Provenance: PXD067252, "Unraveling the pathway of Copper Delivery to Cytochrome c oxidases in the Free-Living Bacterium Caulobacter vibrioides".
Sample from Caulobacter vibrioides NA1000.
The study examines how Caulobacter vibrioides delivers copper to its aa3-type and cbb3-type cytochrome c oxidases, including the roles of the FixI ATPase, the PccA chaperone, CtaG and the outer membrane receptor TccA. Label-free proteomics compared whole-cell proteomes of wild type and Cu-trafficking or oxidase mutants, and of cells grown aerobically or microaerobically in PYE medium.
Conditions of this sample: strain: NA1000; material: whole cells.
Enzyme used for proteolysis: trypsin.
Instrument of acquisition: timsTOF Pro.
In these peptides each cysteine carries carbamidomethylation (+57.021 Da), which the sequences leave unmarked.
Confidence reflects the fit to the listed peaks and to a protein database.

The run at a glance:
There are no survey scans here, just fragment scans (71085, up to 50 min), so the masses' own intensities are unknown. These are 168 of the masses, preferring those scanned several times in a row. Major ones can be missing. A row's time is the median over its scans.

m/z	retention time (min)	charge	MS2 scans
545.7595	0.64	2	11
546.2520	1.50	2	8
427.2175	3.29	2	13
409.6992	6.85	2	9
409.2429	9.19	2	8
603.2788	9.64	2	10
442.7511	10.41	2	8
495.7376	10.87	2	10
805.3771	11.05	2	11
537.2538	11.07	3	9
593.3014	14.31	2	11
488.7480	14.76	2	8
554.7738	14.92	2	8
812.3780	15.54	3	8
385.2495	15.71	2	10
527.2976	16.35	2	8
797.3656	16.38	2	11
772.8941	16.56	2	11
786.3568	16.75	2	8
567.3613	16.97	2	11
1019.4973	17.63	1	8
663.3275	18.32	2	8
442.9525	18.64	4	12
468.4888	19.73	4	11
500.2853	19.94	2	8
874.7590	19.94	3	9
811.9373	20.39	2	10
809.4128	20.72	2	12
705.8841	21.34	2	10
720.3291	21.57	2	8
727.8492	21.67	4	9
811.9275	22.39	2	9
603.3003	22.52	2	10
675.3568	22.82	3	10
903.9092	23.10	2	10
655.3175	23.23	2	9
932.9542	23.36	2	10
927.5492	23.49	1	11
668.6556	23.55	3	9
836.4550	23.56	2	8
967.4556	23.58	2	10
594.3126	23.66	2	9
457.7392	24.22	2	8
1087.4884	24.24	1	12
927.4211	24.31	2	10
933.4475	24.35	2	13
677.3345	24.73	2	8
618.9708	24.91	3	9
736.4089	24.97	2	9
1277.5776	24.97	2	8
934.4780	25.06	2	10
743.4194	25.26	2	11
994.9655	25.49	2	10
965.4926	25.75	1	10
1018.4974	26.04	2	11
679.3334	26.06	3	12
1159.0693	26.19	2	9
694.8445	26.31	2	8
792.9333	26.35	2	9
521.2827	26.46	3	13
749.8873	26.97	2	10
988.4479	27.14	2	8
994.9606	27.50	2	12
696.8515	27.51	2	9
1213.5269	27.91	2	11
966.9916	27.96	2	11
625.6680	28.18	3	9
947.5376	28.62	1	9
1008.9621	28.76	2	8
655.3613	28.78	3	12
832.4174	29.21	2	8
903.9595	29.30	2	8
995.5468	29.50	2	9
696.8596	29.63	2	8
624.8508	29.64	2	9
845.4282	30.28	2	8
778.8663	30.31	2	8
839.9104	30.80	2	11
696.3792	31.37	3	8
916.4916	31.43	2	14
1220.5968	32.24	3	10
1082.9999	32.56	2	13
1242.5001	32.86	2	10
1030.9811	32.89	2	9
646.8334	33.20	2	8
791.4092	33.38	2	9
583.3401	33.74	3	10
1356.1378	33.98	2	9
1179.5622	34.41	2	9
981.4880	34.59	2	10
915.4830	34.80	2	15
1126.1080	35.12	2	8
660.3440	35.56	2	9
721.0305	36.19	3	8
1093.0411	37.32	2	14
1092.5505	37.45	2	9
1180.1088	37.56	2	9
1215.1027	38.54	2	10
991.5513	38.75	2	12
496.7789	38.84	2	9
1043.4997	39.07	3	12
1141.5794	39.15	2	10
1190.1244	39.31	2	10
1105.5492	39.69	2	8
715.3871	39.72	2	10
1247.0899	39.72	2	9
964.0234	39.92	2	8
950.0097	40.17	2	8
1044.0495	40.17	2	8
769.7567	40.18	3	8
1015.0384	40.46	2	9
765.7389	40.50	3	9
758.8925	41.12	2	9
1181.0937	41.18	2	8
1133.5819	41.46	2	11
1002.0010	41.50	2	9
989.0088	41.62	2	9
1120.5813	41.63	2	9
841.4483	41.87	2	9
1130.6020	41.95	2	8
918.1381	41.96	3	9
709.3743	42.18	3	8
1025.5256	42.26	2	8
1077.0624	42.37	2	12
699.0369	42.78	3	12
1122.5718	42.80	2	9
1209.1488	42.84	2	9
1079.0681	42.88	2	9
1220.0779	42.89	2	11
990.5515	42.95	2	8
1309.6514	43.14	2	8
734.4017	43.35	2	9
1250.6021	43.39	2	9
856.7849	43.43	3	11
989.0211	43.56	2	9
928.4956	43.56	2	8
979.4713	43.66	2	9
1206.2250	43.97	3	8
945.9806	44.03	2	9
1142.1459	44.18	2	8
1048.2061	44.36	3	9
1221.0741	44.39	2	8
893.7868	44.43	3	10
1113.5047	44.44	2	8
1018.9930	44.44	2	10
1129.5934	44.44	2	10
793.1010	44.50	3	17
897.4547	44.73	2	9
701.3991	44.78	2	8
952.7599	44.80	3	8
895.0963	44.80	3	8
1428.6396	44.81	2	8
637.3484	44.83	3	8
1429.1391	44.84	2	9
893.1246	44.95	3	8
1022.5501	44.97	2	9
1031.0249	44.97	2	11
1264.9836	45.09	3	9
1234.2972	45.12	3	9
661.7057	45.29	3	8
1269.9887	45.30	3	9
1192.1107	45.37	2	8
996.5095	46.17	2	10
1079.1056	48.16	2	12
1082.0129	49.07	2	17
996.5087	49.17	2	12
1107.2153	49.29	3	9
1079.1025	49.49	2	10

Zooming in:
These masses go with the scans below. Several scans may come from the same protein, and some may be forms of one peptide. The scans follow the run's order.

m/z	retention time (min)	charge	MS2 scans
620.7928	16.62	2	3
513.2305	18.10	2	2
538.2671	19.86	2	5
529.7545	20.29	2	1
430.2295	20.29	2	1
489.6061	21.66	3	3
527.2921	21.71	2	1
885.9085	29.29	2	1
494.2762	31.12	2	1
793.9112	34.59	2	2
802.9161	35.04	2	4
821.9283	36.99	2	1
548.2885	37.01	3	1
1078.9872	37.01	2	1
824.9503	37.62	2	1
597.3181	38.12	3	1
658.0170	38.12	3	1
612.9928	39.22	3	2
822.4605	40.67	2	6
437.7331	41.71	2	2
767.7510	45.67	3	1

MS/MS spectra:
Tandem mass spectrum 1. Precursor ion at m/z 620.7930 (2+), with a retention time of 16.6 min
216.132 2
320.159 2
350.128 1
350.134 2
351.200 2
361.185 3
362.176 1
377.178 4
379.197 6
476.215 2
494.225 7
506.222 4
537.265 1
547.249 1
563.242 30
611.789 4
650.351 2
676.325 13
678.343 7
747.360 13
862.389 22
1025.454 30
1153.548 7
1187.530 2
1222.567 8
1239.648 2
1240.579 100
Peptide call: SKYDAIGESDR
Posterior probability: 99%
Peak annotations:
y3 +SDR: 377.178
y4 +E: 506.222
y5 +G: 563.242
y6 +I: 676.325
y7 +A: 747.360
y8 +D: 862.389
y9 +Y: 1025.454
y10 +K: 1153.548
b2 +SK: 216.132
b3 +Y: 379.197
b4 +D: 494.225
b6 +AI: 678.343
b3-H2O: 361.185
b3-NH3: 362.176
b5-H2O: 547.249
a3: 351.200
a6: 650.351
precursor-H2O++: 611.789
precursor: 1240.579
internal YDA: 350.134

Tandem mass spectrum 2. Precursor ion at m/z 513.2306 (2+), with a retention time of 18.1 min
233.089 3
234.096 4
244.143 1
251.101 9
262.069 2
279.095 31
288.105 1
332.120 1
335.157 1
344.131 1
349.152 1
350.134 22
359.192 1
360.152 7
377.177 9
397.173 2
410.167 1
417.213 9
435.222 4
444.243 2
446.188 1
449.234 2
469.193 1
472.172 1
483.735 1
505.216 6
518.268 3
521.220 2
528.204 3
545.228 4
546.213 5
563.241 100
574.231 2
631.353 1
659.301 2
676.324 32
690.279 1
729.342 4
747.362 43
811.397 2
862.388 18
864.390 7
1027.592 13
Against scan 1, this peptide measures about 215.12 Da lighter. Shared peaks include scan 1's y3, y5, y6, y7 and y8. Shifted by that mass: scan 1's b4 to 279.095 (b2 here).
Peptide call: YDAIGESDR
Posterior probability: 99%
Peak annotations:
y3 +SDR: 377.177
y5 +GE: 563.241
y6 +I: 676.324
y7 +A: 747.362
y8 +D: 862.388
b2 +YD: 279.095
b3 +A: 350.134
y3-NH3: 360.152
y5-H2O: 545.228
y5-NH3: 546.213
y6-NH3: 659.301
b3-H2O: 332.120
a2: 251.101

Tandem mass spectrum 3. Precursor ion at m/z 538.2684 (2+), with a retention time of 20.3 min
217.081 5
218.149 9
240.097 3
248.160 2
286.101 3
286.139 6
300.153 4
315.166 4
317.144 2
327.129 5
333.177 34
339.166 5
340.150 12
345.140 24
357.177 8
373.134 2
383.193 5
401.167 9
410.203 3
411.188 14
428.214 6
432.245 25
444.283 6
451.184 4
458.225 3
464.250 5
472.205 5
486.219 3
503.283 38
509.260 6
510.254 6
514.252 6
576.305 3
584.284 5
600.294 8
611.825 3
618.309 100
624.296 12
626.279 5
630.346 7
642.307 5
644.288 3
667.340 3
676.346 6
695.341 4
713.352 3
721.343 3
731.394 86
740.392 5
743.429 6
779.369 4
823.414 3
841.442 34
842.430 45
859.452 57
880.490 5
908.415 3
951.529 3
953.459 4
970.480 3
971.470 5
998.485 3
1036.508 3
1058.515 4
Peptide call: SEQLDAVDAK
Posterior probability: 99%
Peak annotations:
y2 +AK: 218.149
y3 +D: 333.177
y4 +V: 432.245
y5 +A: 503.283
y6 +D: 618.309
y7 +L: 731.394
y8 +Q: 859.452
b2 +SE: 217.081
b3 +Q: 345.140
b4 +L: 458.225
b6 +DA: 644.288
y3-H2O: 315.166
y6-H2O: 600.294
y8-H2O: 841.442
y8-NH3: 842.430
y9-H2O: 970.480
y9-NH3: 971.470
b3-H2O: 327.129
b6-H2O: 626.279
a3: 317.144
internal DAV: 286.139
internal LDA: 300.153
internal QLD: 357.177
internal DAVD: 401.167
internal QLDA: 428.214
internal EQLD: 486.219
Probable co-eluting peptide: MKEAAEAHLGEPVTK (3+, m/z 537.61): y2 248.160, y4 444.283, y6 630.346, y7 743.429, y8 880.490, y9 951.529

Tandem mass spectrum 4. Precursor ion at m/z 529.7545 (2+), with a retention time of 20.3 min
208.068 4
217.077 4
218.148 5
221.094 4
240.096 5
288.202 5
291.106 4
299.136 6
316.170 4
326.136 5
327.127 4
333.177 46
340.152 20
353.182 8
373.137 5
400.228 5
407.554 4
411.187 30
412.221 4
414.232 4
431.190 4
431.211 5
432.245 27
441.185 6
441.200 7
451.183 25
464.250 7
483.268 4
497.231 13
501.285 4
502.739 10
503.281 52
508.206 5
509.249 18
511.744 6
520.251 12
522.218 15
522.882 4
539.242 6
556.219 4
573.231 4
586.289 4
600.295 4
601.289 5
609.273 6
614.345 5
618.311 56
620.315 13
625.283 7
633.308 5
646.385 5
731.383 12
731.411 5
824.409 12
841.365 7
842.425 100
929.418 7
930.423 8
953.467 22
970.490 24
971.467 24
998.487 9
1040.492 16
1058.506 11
Against scan 3, this peptide measures about 17.03 Da lighter. Recurring here: scan 3's y2, y3, y4, y5, y6 and y7. Shifted by that mass: that scan's b4 to 441.200, y8 to 842.425.
Peptide call: SEQ[Ammonia-loss]LDAVDAK
Posterior probability: 75%
Peak annotations:
y2 +AK: 218.148
y3 +D: 333.177
y4 +V: 432.245
y5 +A: 503.281
y6 +D: 618.311
y7 +L: 731.383
y8 +Q[Ammonia-loss]: 842.425
y9 +E: 971.467
b4: 441.200
b5 +D: 556.219
b8 +AVD: 841.365
y4-H2O: 414.232
y6-H2O: 600.295
y6-NH3: 601.289
y8-H2O: 824.409
y9-H2O: 953.467
precursor: 1058.506
internal Q[Ammonia-loss]LD: 340.152
internal Q[Ammonia-loss]LDA: 411.187

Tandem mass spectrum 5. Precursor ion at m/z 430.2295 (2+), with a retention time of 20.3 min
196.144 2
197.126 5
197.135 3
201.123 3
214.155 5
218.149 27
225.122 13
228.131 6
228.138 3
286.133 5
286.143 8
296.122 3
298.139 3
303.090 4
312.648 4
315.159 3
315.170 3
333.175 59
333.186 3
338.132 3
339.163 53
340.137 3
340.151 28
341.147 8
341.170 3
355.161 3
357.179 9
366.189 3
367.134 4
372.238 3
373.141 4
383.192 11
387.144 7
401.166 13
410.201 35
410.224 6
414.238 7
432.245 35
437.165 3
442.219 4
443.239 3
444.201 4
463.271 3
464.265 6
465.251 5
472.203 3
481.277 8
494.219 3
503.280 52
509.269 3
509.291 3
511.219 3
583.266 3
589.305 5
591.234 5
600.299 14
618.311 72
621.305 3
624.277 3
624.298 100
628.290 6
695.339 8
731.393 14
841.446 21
Against scan 3, this peptide measures about 216.08 Da lighter. Shared peaks include that scan's y2, y3, y4, y5, y6 and y7.
Peptide call: QLDAVDAK
Posterior probability: 99%
Peak annotations:
y2 +AK: 218.149
y3 +D: 333.175
y4 +V: 432.245
y5 +A: 503.280
y6 +D: 618.311
y7 +L: 731.393
b3 +QLD: 357.179
y2-NH3: 201.123
y3-H2O: 315.170
y4-H2O: 414.238
y6-H2O: 600.299
b2-NH3: 225.122
b3-H2O: 339.163
b3-NH3: 340.151
b4-H2O: 410.201
b5-H2O: 509.269
b6-H2O: 624.298
b7-H2O: 695.339
a2: 214.155
internal DAVD: 401.166

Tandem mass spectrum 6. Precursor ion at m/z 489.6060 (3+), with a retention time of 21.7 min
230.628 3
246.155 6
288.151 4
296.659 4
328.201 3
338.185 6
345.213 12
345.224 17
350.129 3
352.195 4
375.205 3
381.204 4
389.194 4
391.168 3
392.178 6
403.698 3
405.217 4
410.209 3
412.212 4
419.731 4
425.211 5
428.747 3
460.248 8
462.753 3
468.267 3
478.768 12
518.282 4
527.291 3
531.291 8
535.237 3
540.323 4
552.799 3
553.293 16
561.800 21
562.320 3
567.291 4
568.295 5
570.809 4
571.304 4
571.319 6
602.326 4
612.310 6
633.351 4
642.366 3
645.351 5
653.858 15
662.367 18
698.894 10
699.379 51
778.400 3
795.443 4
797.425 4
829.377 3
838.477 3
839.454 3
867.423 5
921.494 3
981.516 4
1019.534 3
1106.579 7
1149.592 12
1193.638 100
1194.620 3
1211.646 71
Peptide call: AAIASPTRPAADVAR
Posterior probability: 99%
Peak annotations:
y2 +AR: 246.155
y3 +V: 345.224
y4 +D: 460.248
y4++: 230.628
y5 +A: 531.291
y6 +A: 602.326
y7 +P: 699.379
y9++ +TR: 478.768
y10++ +P: 527.291
y11++ +S: 570.809
y12 +A: 1211.646
b12++: 561.800
y3-NH3: 328.201
y8-NH3++: 419.731
y10-H2O++: 518.282
y12-H2O: 1193.638
y12-NH3: 1194.620
y13-H2O++: 653.858
b12-H2O++: 552.799
b12-NH3++: 553.293

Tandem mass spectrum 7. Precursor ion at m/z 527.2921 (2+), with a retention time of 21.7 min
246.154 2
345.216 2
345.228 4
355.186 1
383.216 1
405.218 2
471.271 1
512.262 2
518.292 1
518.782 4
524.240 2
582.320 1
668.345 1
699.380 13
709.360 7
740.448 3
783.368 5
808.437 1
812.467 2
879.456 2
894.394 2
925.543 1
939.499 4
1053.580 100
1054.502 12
Against scan 6, this peptide measures about 413.23 Da lighter. Shared peaks include that scan's y2, y3 and y7. Shifted by that mass, divided by the ion's charge: that scan's b12++ to 355.186 (b7++ here).
Peptide call: PTRPAADVAR
Posterior probability: 80%
Peak annotations:
y2 +AR: 246.154
y3 +V: 345.228
y7: 699.380
b7: 709.360
b7++: 355.186
b8 +V: 808.437
b9 +A: 879.456
y9-NH3: 939.499
precursor-H2O++: 518.292
precursor-NH3++: 518.782
precursor: 1053.580

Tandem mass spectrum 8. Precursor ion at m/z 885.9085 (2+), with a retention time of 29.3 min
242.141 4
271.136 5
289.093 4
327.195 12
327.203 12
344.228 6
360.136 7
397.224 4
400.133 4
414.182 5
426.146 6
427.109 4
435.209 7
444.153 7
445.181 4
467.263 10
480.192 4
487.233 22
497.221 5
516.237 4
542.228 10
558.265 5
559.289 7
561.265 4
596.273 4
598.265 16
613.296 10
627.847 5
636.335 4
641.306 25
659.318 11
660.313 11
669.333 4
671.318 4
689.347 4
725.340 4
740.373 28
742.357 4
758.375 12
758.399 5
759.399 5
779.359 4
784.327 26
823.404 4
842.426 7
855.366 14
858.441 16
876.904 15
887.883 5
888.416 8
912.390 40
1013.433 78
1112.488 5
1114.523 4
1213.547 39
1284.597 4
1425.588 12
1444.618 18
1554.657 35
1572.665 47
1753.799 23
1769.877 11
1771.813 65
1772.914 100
Peptide call: VVQCATVTGAADYEMR
Posterior probability: 99%
Peak annotations:
y3 +EMR: 435.209
y4 +Y: 598.265
y6 +AD: 784.327
y7 +A: 855.366
y8 +G: 912.390
y9 +T: 1013.433
y10 +V: 1112.488
y11 +T: 1213.547
y12 +A: 1284.597
y13 +C: 1444.618
y14 +Q: 1572.665
b3 +VVQ: 327.203
b4 +C: 487.233
b5 +A: 558.265
b6 +T: 659.318
b7 +V: 758.375
y14-H2O: 1554.657
b6-H2O: 641.306
b7-H2O: 740.373
precursor-H2O++: 876.904
internal QCA: 360.136

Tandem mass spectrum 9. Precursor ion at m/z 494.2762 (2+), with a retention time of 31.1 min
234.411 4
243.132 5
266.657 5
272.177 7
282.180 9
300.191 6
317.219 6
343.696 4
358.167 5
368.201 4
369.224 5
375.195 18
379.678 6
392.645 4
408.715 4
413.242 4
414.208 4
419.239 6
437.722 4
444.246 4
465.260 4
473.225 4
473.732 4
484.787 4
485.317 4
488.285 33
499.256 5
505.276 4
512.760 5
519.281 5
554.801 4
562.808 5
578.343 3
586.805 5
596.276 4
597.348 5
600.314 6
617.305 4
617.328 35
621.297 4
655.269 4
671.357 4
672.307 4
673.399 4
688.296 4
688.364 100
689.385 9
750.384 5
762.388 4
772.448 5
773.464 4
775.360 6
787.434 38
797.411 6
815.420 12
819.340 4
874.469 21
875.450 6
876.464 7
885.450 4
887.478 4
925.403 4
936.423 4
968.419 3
Peptide call: LSVAEIAER
Posterior probability: 99%
Peak annotations:
y4: 488.285
y5 +E: 617.328
y6 +A: 688.364
y7 +V: 787.434
y8 +S: 874.469
b3 +LSV: 300.191
b3-H2O: 282.180
internal VAEI: 413.242

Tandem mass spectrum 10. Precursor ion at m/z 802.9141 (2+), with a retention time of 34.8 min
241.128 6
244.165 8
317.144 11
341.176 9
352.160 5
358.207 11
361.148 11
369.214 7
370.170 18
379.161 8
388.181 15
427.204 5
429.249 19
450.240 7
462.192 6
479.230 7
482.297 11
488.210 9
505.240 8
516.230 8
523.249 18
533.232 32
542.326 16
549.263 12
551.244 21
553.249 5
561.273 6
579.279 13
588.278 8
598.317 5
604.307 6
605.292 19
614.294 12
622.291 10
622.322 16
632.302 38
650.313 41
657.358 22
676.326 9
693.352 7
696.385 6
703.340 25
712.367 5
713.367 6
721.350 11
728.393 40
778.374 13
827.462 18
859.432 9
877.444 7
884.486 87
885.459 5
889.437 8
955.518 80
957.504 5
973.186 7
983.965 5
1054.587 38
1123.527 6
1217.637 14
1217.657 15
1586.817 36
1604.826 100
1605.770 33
Peptide call: ATGGTYVAGVADLANPK
Posterior probability: 99%
Peak annotations:
y2 +PK: 244.165
y3 +N: 358.207
y4 +A: 429.249
y5 +L: 542.326
y6 +D: 657.358
y7 +A: 728.393
y8 +V: 827.462
y9 +G: 884.486
y10 +A: 955.518
y11 +V: 1054.587
y12 +Y: 1217.657
b5: 388.181
b6 +Y: 551.244
b7 +V: 650.313
b8 +A: 721.350
b9 +G: 778.374
b10 +V: 877.444
y3-NH3: 341.176
b5-H2O: 370.170
b6-H2O: 533.232
b7-H2O: 632.302
b8-H2O: 703.340
b10-H2O: 859.432
a6: 523.249
a7: 622.322
a8: 693.352
precursor: 1604.826
internal TGGT: 317.144
internal GGTY: 379.161

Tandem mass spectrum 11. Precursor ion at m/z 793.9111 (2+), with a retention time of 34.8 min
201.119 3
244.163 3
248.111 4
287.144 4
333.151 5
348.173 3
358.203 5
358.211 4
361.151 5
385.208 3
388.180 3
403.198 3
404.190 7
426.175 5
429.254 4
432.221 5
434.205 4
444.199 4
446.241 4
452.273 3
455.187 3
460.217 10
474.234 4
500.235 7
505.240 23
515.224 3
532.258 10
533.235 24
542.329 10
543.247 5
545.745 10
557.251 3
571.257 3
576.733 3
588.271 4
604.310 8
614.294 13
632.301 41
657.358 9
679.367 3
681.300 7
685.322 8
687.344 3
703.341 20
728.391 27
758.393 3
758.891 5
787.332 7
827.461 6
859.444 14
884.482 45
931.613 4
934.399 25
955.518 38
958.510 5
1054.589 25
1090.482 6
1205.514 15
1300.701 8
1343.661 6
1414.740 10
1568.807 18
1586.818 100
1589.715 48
Compared with scan 10, the neutral mass is about 18.01 Da lighter. Recurring here: scan 10's y4, y5, y6, y7, y8, y9, y10 and y11. Shifted by that mass: that scan's b6 to 533.235, b7 to 632.301, b8 to 703.341, b10 to 859.444.
Peptide call: ATGGT[Dehydrated]YVAGVADLANPK
Posterior probability: 70%
Peak annotations:
y2 +PK: 244.163
y3 +N: 358.211
y4 +A: 429.254
y5 +L: 542.329
y6 +D: 657.358
y7 +A: 728.391
y8 +V: 827.461
y9 +G: 884.482
y10 +A: 955.518
y11 +V: 1054.589
y13 +T[Dehydrated]Y: 1300.701
y14++ +G: 679.367
y15 +G: 1414.740
y16++ +T: 758.393
b6: 533.235
b7 +V: 632.301
b8 +A: 703.341
b10 +GV: 859.444
b15: 1343.661
b6-H2O: 515.224
b7-H2O: 614.294
b8-H2O: 685.322
a6: 505.240
a7: 604.310
precursor: 1586.818
internal GGT[Dehydrated]Y: 361.151
internal GT[Dehydrated]YV: 403.198
y16++ isotope: 758.891

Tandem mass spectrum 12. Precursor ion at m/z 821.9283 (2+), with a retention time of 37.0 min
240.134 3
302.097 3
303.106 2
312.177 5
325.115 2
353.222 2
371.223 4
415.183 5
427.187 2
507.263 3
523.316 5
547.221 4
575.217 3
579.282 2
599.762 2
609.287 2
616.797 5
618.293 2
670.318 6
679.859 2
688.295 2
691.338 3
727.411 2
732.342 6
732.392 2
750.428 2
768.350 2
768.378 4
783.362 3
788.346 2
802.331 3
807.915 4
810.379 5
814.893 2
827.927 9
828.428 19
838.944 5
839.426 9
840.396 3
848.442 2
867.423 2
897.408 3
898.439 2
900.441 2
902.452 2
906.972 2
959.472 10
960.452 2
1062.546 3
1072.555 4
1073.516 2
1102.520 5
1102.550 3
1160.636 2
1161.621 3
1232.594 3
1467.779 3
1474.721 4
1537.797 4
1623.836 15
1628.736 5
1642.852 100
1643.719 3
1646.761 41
Peptide call: EKLGLGFEVYCTVK
Posterior probability: 90%
Peak annotations:
y4: 507.263
y5 +Y: 670.318
y7 +EV: 898.439
y9 +GF: 1102.520
b3 +EKL: 371.223
b2-H2O: 240.134
b3-H2O: 353.222
b5-H2O: 523.316
b7-H2O: 727.411
precursor: 1642.852

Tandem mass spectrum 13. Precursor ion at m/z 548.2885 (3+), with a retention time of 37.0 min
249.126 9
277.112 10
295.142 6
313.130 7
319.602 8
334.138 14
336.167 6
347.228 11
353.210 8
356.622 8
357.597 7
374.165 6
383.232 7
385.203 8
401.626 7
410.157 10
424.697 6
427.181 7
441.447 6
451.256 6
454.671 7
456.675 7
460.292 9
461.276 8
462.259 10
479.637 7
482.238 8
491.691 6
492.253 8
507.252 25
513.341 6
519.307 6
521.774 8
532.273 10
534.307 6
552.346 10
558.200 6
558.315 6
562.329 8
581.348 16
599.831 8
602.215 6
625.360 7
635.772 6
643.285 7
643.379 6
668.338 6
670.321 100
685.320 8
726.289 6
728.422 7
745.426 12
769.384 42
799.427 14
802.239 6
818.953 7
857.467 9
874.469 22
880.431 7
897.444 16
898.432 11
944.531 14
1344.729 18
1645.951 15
Same neutral mass as scan 12, in a different charge state and at about the same time. The peaks in common include that scan's y4, y5 and y7.
Peptide call: EKLGLGFEVYCTVK
Posterior probability: 90%
Peak annotations:
y3 +TVK: 347.228
y4 +C: 507.252
y5 +Y: 670.321
y6 +V: 769.384
y6++: 385.203
y7 +E: 898.432
b7: 745.426
b8 +E: 874.469
y7-H2O: 880.431
internal GFE: 334.138

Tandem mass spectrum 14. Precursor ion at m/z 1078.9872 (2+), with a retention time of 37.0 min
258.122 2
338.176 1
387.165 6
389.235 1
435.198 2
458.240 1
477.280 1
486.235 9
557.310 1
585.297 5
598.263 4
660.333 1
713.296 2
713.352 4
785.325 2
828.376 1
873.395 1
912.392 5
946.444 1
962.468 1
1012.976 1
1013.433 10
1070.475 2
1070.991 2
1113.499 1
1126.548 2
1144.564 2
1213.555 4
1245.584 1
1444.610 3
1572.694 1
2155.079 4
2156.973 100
Relative to scan 8, this peptide measures about 386.16 Da heavier. The peaks in common include that scan's y3, y4, y8, y9, y11, y13 and y14. Moved by the same mass: that scan's b3 to 713.352 (b6 here), b4 to 873.395 (b7 here).
Peptide call: WAEVVQCATVTGAADYEMR
Posterior probability: 99%
Peak annotations:
y3 +EMR: 435.198
y4 +Y: 598.263
y5 +D: 713.296
y8 +GAA: 912.392
y9 +T: 1013.433
y11 +TV: 1213.555
y13 +CA: 1444.610
y14 +Q: 1572.694
b2 +WA: 258.122
b3 +E: 387.165
b4 +V: 486.235
b5 +V: 585.297
b6 +Q: 713.352
b7 +C: 873.395
b10 +ATV: 1144.564
b11 +T: 1245.584
b10-H2O: 1126.548
a4: 458.240
a5: 557.310
precursor-NH3++: 1070.475
precursor: 2156.973

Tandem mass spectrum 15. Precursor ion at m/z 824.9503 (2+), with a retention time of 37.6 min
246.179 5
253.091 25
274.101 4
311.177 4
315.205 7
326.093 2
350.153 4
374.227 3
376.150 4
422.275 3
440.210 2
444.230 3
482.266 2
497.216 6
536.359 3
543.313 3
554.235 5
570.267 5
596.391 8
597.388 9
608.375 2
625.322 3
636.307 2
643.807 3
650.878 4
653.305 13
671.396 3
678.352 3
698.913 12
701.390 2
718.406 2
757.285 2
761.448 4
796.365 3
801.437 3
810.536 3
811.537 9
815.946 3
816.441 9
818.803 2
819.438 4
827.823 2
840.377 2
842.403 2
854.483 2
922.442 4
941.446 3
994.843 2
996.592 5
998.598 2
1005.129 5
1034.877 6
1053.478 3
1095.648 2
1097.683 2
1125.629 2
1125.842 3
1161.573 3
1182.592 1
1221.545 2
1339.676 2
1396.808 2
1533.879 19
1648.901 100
Peptide call: DHPFGVWTLPPVKR
Posterior probability: 90%
Peak annotations:
y5: 596.391
y8 +WTL: 996.592
y9 +V: 1095.648
y12 +PFG: 1396.808
y12++: 698.913
y13 +H: 1533.879
b2 +DH: 253.091
b4 +PF: 497.216
b5 +G: 554.235
b6 +V: 653.305
precursor-H2O++: 815.946
precursor-NH3++: 816.441
precursor: 1648.901
internal PPVK: 422.275

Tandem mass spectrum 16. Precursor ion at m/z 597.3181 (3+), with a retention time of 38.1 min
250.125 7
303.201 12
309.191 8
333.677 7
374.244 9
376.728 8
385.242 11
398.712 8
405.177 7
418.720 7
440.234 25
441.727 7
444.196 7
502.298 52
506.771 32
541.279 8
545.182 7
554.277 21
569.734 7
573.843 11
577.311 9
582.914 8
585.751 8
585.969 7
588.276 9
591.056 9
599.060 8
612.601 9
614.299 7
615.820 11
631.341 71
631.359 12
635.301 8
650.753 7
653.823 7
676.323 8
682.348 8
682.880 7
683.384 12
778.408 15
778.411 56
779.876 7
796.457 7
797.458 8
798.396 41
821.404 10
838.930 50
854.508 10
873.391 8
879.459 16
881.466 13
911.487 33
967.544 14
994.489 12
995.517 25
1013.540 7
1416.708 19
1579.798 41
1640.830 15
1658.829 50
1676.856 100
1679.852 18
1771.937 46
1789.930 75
Peptide call: LPTKENLDTFEQAVGK
Posterior probability: 99%
Peak annotations:
y3 +VGK: 303.201
y4 +A: 374.244
y5 +Q: 502.298
y6 +E: 631.341
y7 +F: 778.408
y8 +T: 879.459
y8++: 440.234
y9 +D: 994.489
y14: 1579.798
y15 +P: 1676.856
y15++: 838.930
b6: 683.384
b7 +L: 796.457
b8 +D: 911.487
b9++ +T: 506.771
b12 +FEQ: 1416.708
y15-H2O: 1658.829
b6-NH3++: 333.677
b9-NH3: 995.517
precursor: 1789.930
internal FEQ: 405.177

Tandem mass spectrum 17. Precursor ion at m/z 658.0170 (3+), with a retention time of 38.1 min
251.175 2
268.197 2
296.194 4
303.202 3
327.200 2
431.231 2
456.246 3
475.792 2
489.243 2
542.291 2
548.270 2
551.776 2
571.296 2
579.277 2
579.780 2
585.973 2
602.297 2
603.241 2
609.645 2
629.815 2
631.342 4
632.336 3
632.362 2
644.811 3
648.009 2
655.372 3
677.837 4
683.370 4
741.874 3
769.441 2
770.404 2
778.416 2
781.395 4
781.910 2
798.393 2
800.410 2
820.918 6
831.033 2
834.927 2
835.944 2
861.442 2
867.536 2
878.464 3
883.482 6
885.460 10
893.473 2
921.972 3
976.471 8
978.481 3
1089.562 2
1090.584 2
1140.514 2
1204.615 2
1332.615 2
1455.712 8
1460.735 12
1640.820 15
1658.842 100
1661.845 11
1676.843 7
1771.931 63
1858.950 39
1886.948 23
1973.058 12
Against scan 16, this peptide measures about 182.10 Da heavier. Recurring here: scan 16's y3, y6 and y7. Moved by the same mass: scan 16's y15 to 1858.950 (y17 here).
Peptide call: LSLPTKENLDT[Dehydrated]FEQAVGK
Posterior probability: 80%
Next best: LSLPTKENLD[Dehydrated]TFEQAVGK, probability 5%
Peak annotations, taking the likeliest candidate:
y3 +VGK: 303.202
y6 +EQA: 631.342
y7 +F: 778.416
y8 +T[Dehydrated]: 861.442
y8++: 431.231
y9 +D: 976.471
y10 +L: 1089.562
y11++ +N: 602.297
y13 +KE: 1460.735
y14++ +T: 781.395
y15 +P: 1658.842
y16 +L: 1771.931
y17 +S: 1858.950
b7: 769.441
b8 +N: 883.482
y15-H2O: 1640.820
y15-H2O++: 820.918
b3-H2O: 296.194
internal PTK: 327.200
internal PTKE: 456.246
internal PTKENL: 683.370

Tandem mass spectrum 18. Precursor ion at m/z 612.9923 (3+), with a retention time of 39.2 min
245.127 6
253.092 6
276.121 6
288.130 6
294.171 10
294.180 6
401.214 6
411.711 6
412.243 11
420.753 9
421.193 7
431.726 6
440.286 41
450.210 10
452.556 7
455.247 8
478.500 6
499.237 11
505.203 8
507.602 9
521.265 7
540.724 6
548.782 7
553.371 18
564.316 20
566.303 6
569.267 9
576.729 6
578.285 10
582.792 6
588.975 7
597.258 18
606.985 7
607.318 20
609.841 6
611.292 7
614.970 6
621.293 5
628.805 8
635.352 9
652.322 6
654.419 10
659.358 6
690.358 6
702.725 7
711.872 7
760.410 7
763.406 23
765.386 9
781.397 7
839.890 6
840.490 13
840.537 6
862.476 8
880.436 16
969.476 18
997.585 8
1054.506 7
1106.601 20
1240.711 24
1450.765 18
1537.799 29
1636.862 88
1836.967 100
Peptide call: DTKDHPFGVWTLPPVK
Posterior probability: 90%
Peak annotations:
y4: 440.286
y5 +L: 553.371
y6 +T: 654.419
y7 +W: 840.490
y7++: 420.753
y11: 1240.711
b5: 597.258
b7++ +PF: 421.193
b9++ +GV: 499.237
y7-NH3++: 412.243
a5: 569.267
precursor-H2O+++: 606.985
precursor-NH3+++: 607.318
precursor: 1836.967
internal PPV: 294.180
Probable co-eluting peptide: AQVSDTKPFVQALFER (3+, m/z 612.66): y4 564.316, y5 635.352, y6 763.406, y7 862.476, y9 1106.601, y12 1450.765, y13 1537.799, y14 1636.862

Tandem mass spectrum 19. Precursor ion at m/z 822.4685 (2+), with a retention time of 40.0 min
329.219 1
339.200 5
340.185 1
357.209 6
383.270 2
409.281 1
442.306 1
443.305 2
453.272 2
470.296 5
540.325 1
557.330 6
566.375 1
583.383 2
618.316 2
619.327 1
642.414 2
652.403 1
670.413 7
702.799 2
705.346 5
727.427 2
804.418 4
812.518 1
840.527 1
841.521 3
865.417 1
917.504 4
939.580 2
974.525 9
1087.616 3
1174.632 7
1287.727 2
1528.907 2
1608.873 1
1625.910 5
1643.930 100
Peptide call: DKLLSLGLVSNIESR
Posterior probability: 99%
Peak annotations:
y5: 618.316
y6 +S: 705.346
y7 +V: 804.418
y8 +L: 917.504
y9 +G: 974.525
y10 +L: 1087.616
y11 +S: 1174.632
y12 +L: 1287.727
y14 +KL: 1528.907
b3 +DKL: 357.209
b4 +L: 470.296
b5 +S: 557.330
b6 +L: 670.413
b7 +G: 727.427
b8 +L: 840.527
b9 +V: 939.580
b3-H2O: 339.200
b3-NH3: 340.185
b4-NH3: 453.272
b6-H2O: 652.403
a3: 329.219
a6: 642.414
a8: 812.518
precursor: 1643.930

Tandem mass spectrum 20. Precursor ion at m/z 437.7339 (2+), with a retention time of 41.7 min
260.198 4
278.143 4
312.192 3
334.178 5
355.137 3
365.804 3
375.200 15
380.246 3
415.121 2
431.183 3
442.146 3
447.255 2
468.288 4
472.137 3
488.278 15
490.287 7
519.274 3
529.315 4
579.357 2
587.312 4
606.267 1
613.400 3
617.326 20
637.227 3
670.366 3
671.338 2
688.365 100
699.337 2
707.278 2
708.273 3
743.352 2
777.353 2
Compared with scan 9, the neutral mass is about 113.08 Da lighter. Shared peaks include that scan's y4, y5 and y6.
Peptide call: SVAEIAER
Posterior probability: 99%
Peak annotations:
y3 +AER: 375.200
y4 +I: 488.278
y5 +E: 617.326
y6 +A: 688.365
y6-NH3: 671.338

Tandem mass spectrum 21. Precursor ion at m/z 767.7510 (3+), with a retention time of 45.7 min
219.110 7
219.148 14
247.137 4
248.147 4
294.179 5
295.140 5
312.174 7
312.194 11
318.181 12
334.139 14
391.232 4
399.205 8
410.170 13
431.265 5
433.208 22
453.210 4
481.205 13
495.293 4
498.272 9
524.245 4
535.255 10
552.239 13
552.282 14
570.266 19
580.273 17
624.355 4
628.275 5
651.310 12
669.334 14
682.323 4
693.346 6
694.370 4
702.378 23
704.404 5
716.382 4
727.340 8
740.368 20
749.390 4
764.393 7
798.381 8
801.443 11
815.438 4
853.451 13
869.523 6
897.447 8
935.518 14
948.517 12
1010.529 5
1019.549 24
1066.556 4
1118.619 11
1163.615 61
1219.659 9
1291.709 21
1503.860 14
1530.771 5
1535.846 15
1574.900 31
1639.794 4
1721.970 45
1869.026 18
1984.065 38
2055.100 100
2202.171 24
Peptide call: VFADFFAVLKPGGVLAVEEHR
Posterior probability: 99%
Peak annotations:
y2 +HR: 312.174
y4 +EE: 570.266
y5 +V: 669.334
y6 +A: 740.368
y7 +L: 853.451
y10 +GGV: 1066.556
y11 +P: 1163.615
y12 +K: 1291.709
y14 +VL: 1503.860
y15 +A: 1574.900
y16 +F: 1721.970
y17 +F: 1869.026
y18 +D: 1984.065
y19 +A: 2055.100
y20 +F: 2202.171
b3 +VFA: 318.181
b4 +D: 433.208
b5 +F: 580.273
b6 +F: 727.340
b7 +A: 798.381
b8 +V: 897.447
b9 +L: 1010.529
y19-NH3++: 1019.549
b14-NH3++: 716.382
a2: 219.148
a5: 552.282
internal FAD: 334.139
internal DFF: 410.170
internal FAVL: 431.265
internal FADF: 481.205
internal PGGVLA: 495.293

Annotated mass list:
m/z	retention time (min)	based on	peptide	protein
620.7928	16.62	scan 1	SKYDAIGESDR	Methyltransferase (A0A0H3CA74)
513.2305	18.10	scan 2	YDAIGESDR	Methyltransferase (A0A0H3CA74)
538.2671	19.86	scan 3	SEQLDAVDAK	Lrp-family transcriptional regulator (A0A0H3CCW8)
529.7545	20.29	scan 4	SEQ[Ammonia-loss]LDAVDAK (uncertain)	Lrp-family transcriptional regulator (A0A0H3CCW8), if the peptide is right
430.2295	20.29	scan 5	QLDAVDAK	Lrp-family transcriptional regulator (A0A0H3CCW8)
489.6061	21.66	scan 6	AAIASPTRPAADVAR	Methyltransferase (A0A0H3CA74)
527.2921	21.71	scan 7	PTRPAADVAR (uncertain)	Methyltransferase (A0A0H3CA74), if the peptide is right
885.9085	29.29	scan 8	VVQCATVTGAADYEMR	Lrp-family transcriptional regulator (A0A0H3CCW8)
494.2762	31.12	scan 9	LSVAEIAER	Lrp-family transcriptional regulator (A0A0H3CCW8)
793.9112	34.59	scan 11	ATGGT[Dehydrated]YVAGVADLANPK (uncertain)	Methyltransferase (A0A0H3CA74), if the peptide is right
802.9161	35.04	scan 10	ATGGTYVAGVADLANPK	Methyltransferase (A0A0H3CA74)
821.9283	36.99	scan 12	EKLGLGFEVYCTVK	Lrp-family transcriptional regulator (A0A0H3CCW8)
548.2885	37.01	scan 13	EKLGLGFEVYCTVK	Lrp-family transcriptional regulator (A0A0H3CCW8)
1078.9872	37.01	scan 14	WAEVVQCATVTGAADYEMR	Lrp-family transcriptional regulator (A0A0H3CCW8)
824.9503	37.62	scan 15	DHPFGVWTLPPVKR	Methyltransferase (A0A0H3CA74)
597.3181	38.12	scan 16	LPTKENLDTFEQAVGK	Lrp-family transcriptional regulator (A0A0H3CCW8)
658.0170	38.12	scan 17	LSLPTKENLDT[Dehydrated]FEQAVGK (site uncertain)	Lrp-family transcriptional regulator (A0A0H3CCW8)
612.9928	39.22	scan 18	DTKDHPFGVWTLPPVK	Methyltransferase (A0A0H3CA74)
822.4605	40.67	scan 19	DKLLSLGLVSNIESR	Lrp-family transcriptional regulator (A0A0H3CCW8)
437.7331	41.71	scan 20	SVAEIAER	Lrp-family transcriptional regulator (A0A0H3CCW8)
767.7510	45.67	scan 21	VFADFFAVLKPGGVLAVEEHR	Methyltransferase (A0A0H3CA74)

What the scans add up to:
- Scans 1, 2, 6, 10, 15, 18 and 21: 7 peptides of Methyltransferase (CCNA_02340, A0A0H3CA74). These scans cover residues 31-45, 86-102, 167-187, 230-246 and 261-271 of its 280 residues. Scans 7 and 11 may belong here too.
- Scans 3, 5, 8, 9, 12, 13, 14, 16, 17, 19 and 20: 10 peptides of Lrp-family transcriptional regulator (CCNA_03281, A0A0H3CCW8). These scans cover residues 2-11, 22-30, 61-111 and 126-140 of its 165 residues. Scan 4 may belong here too.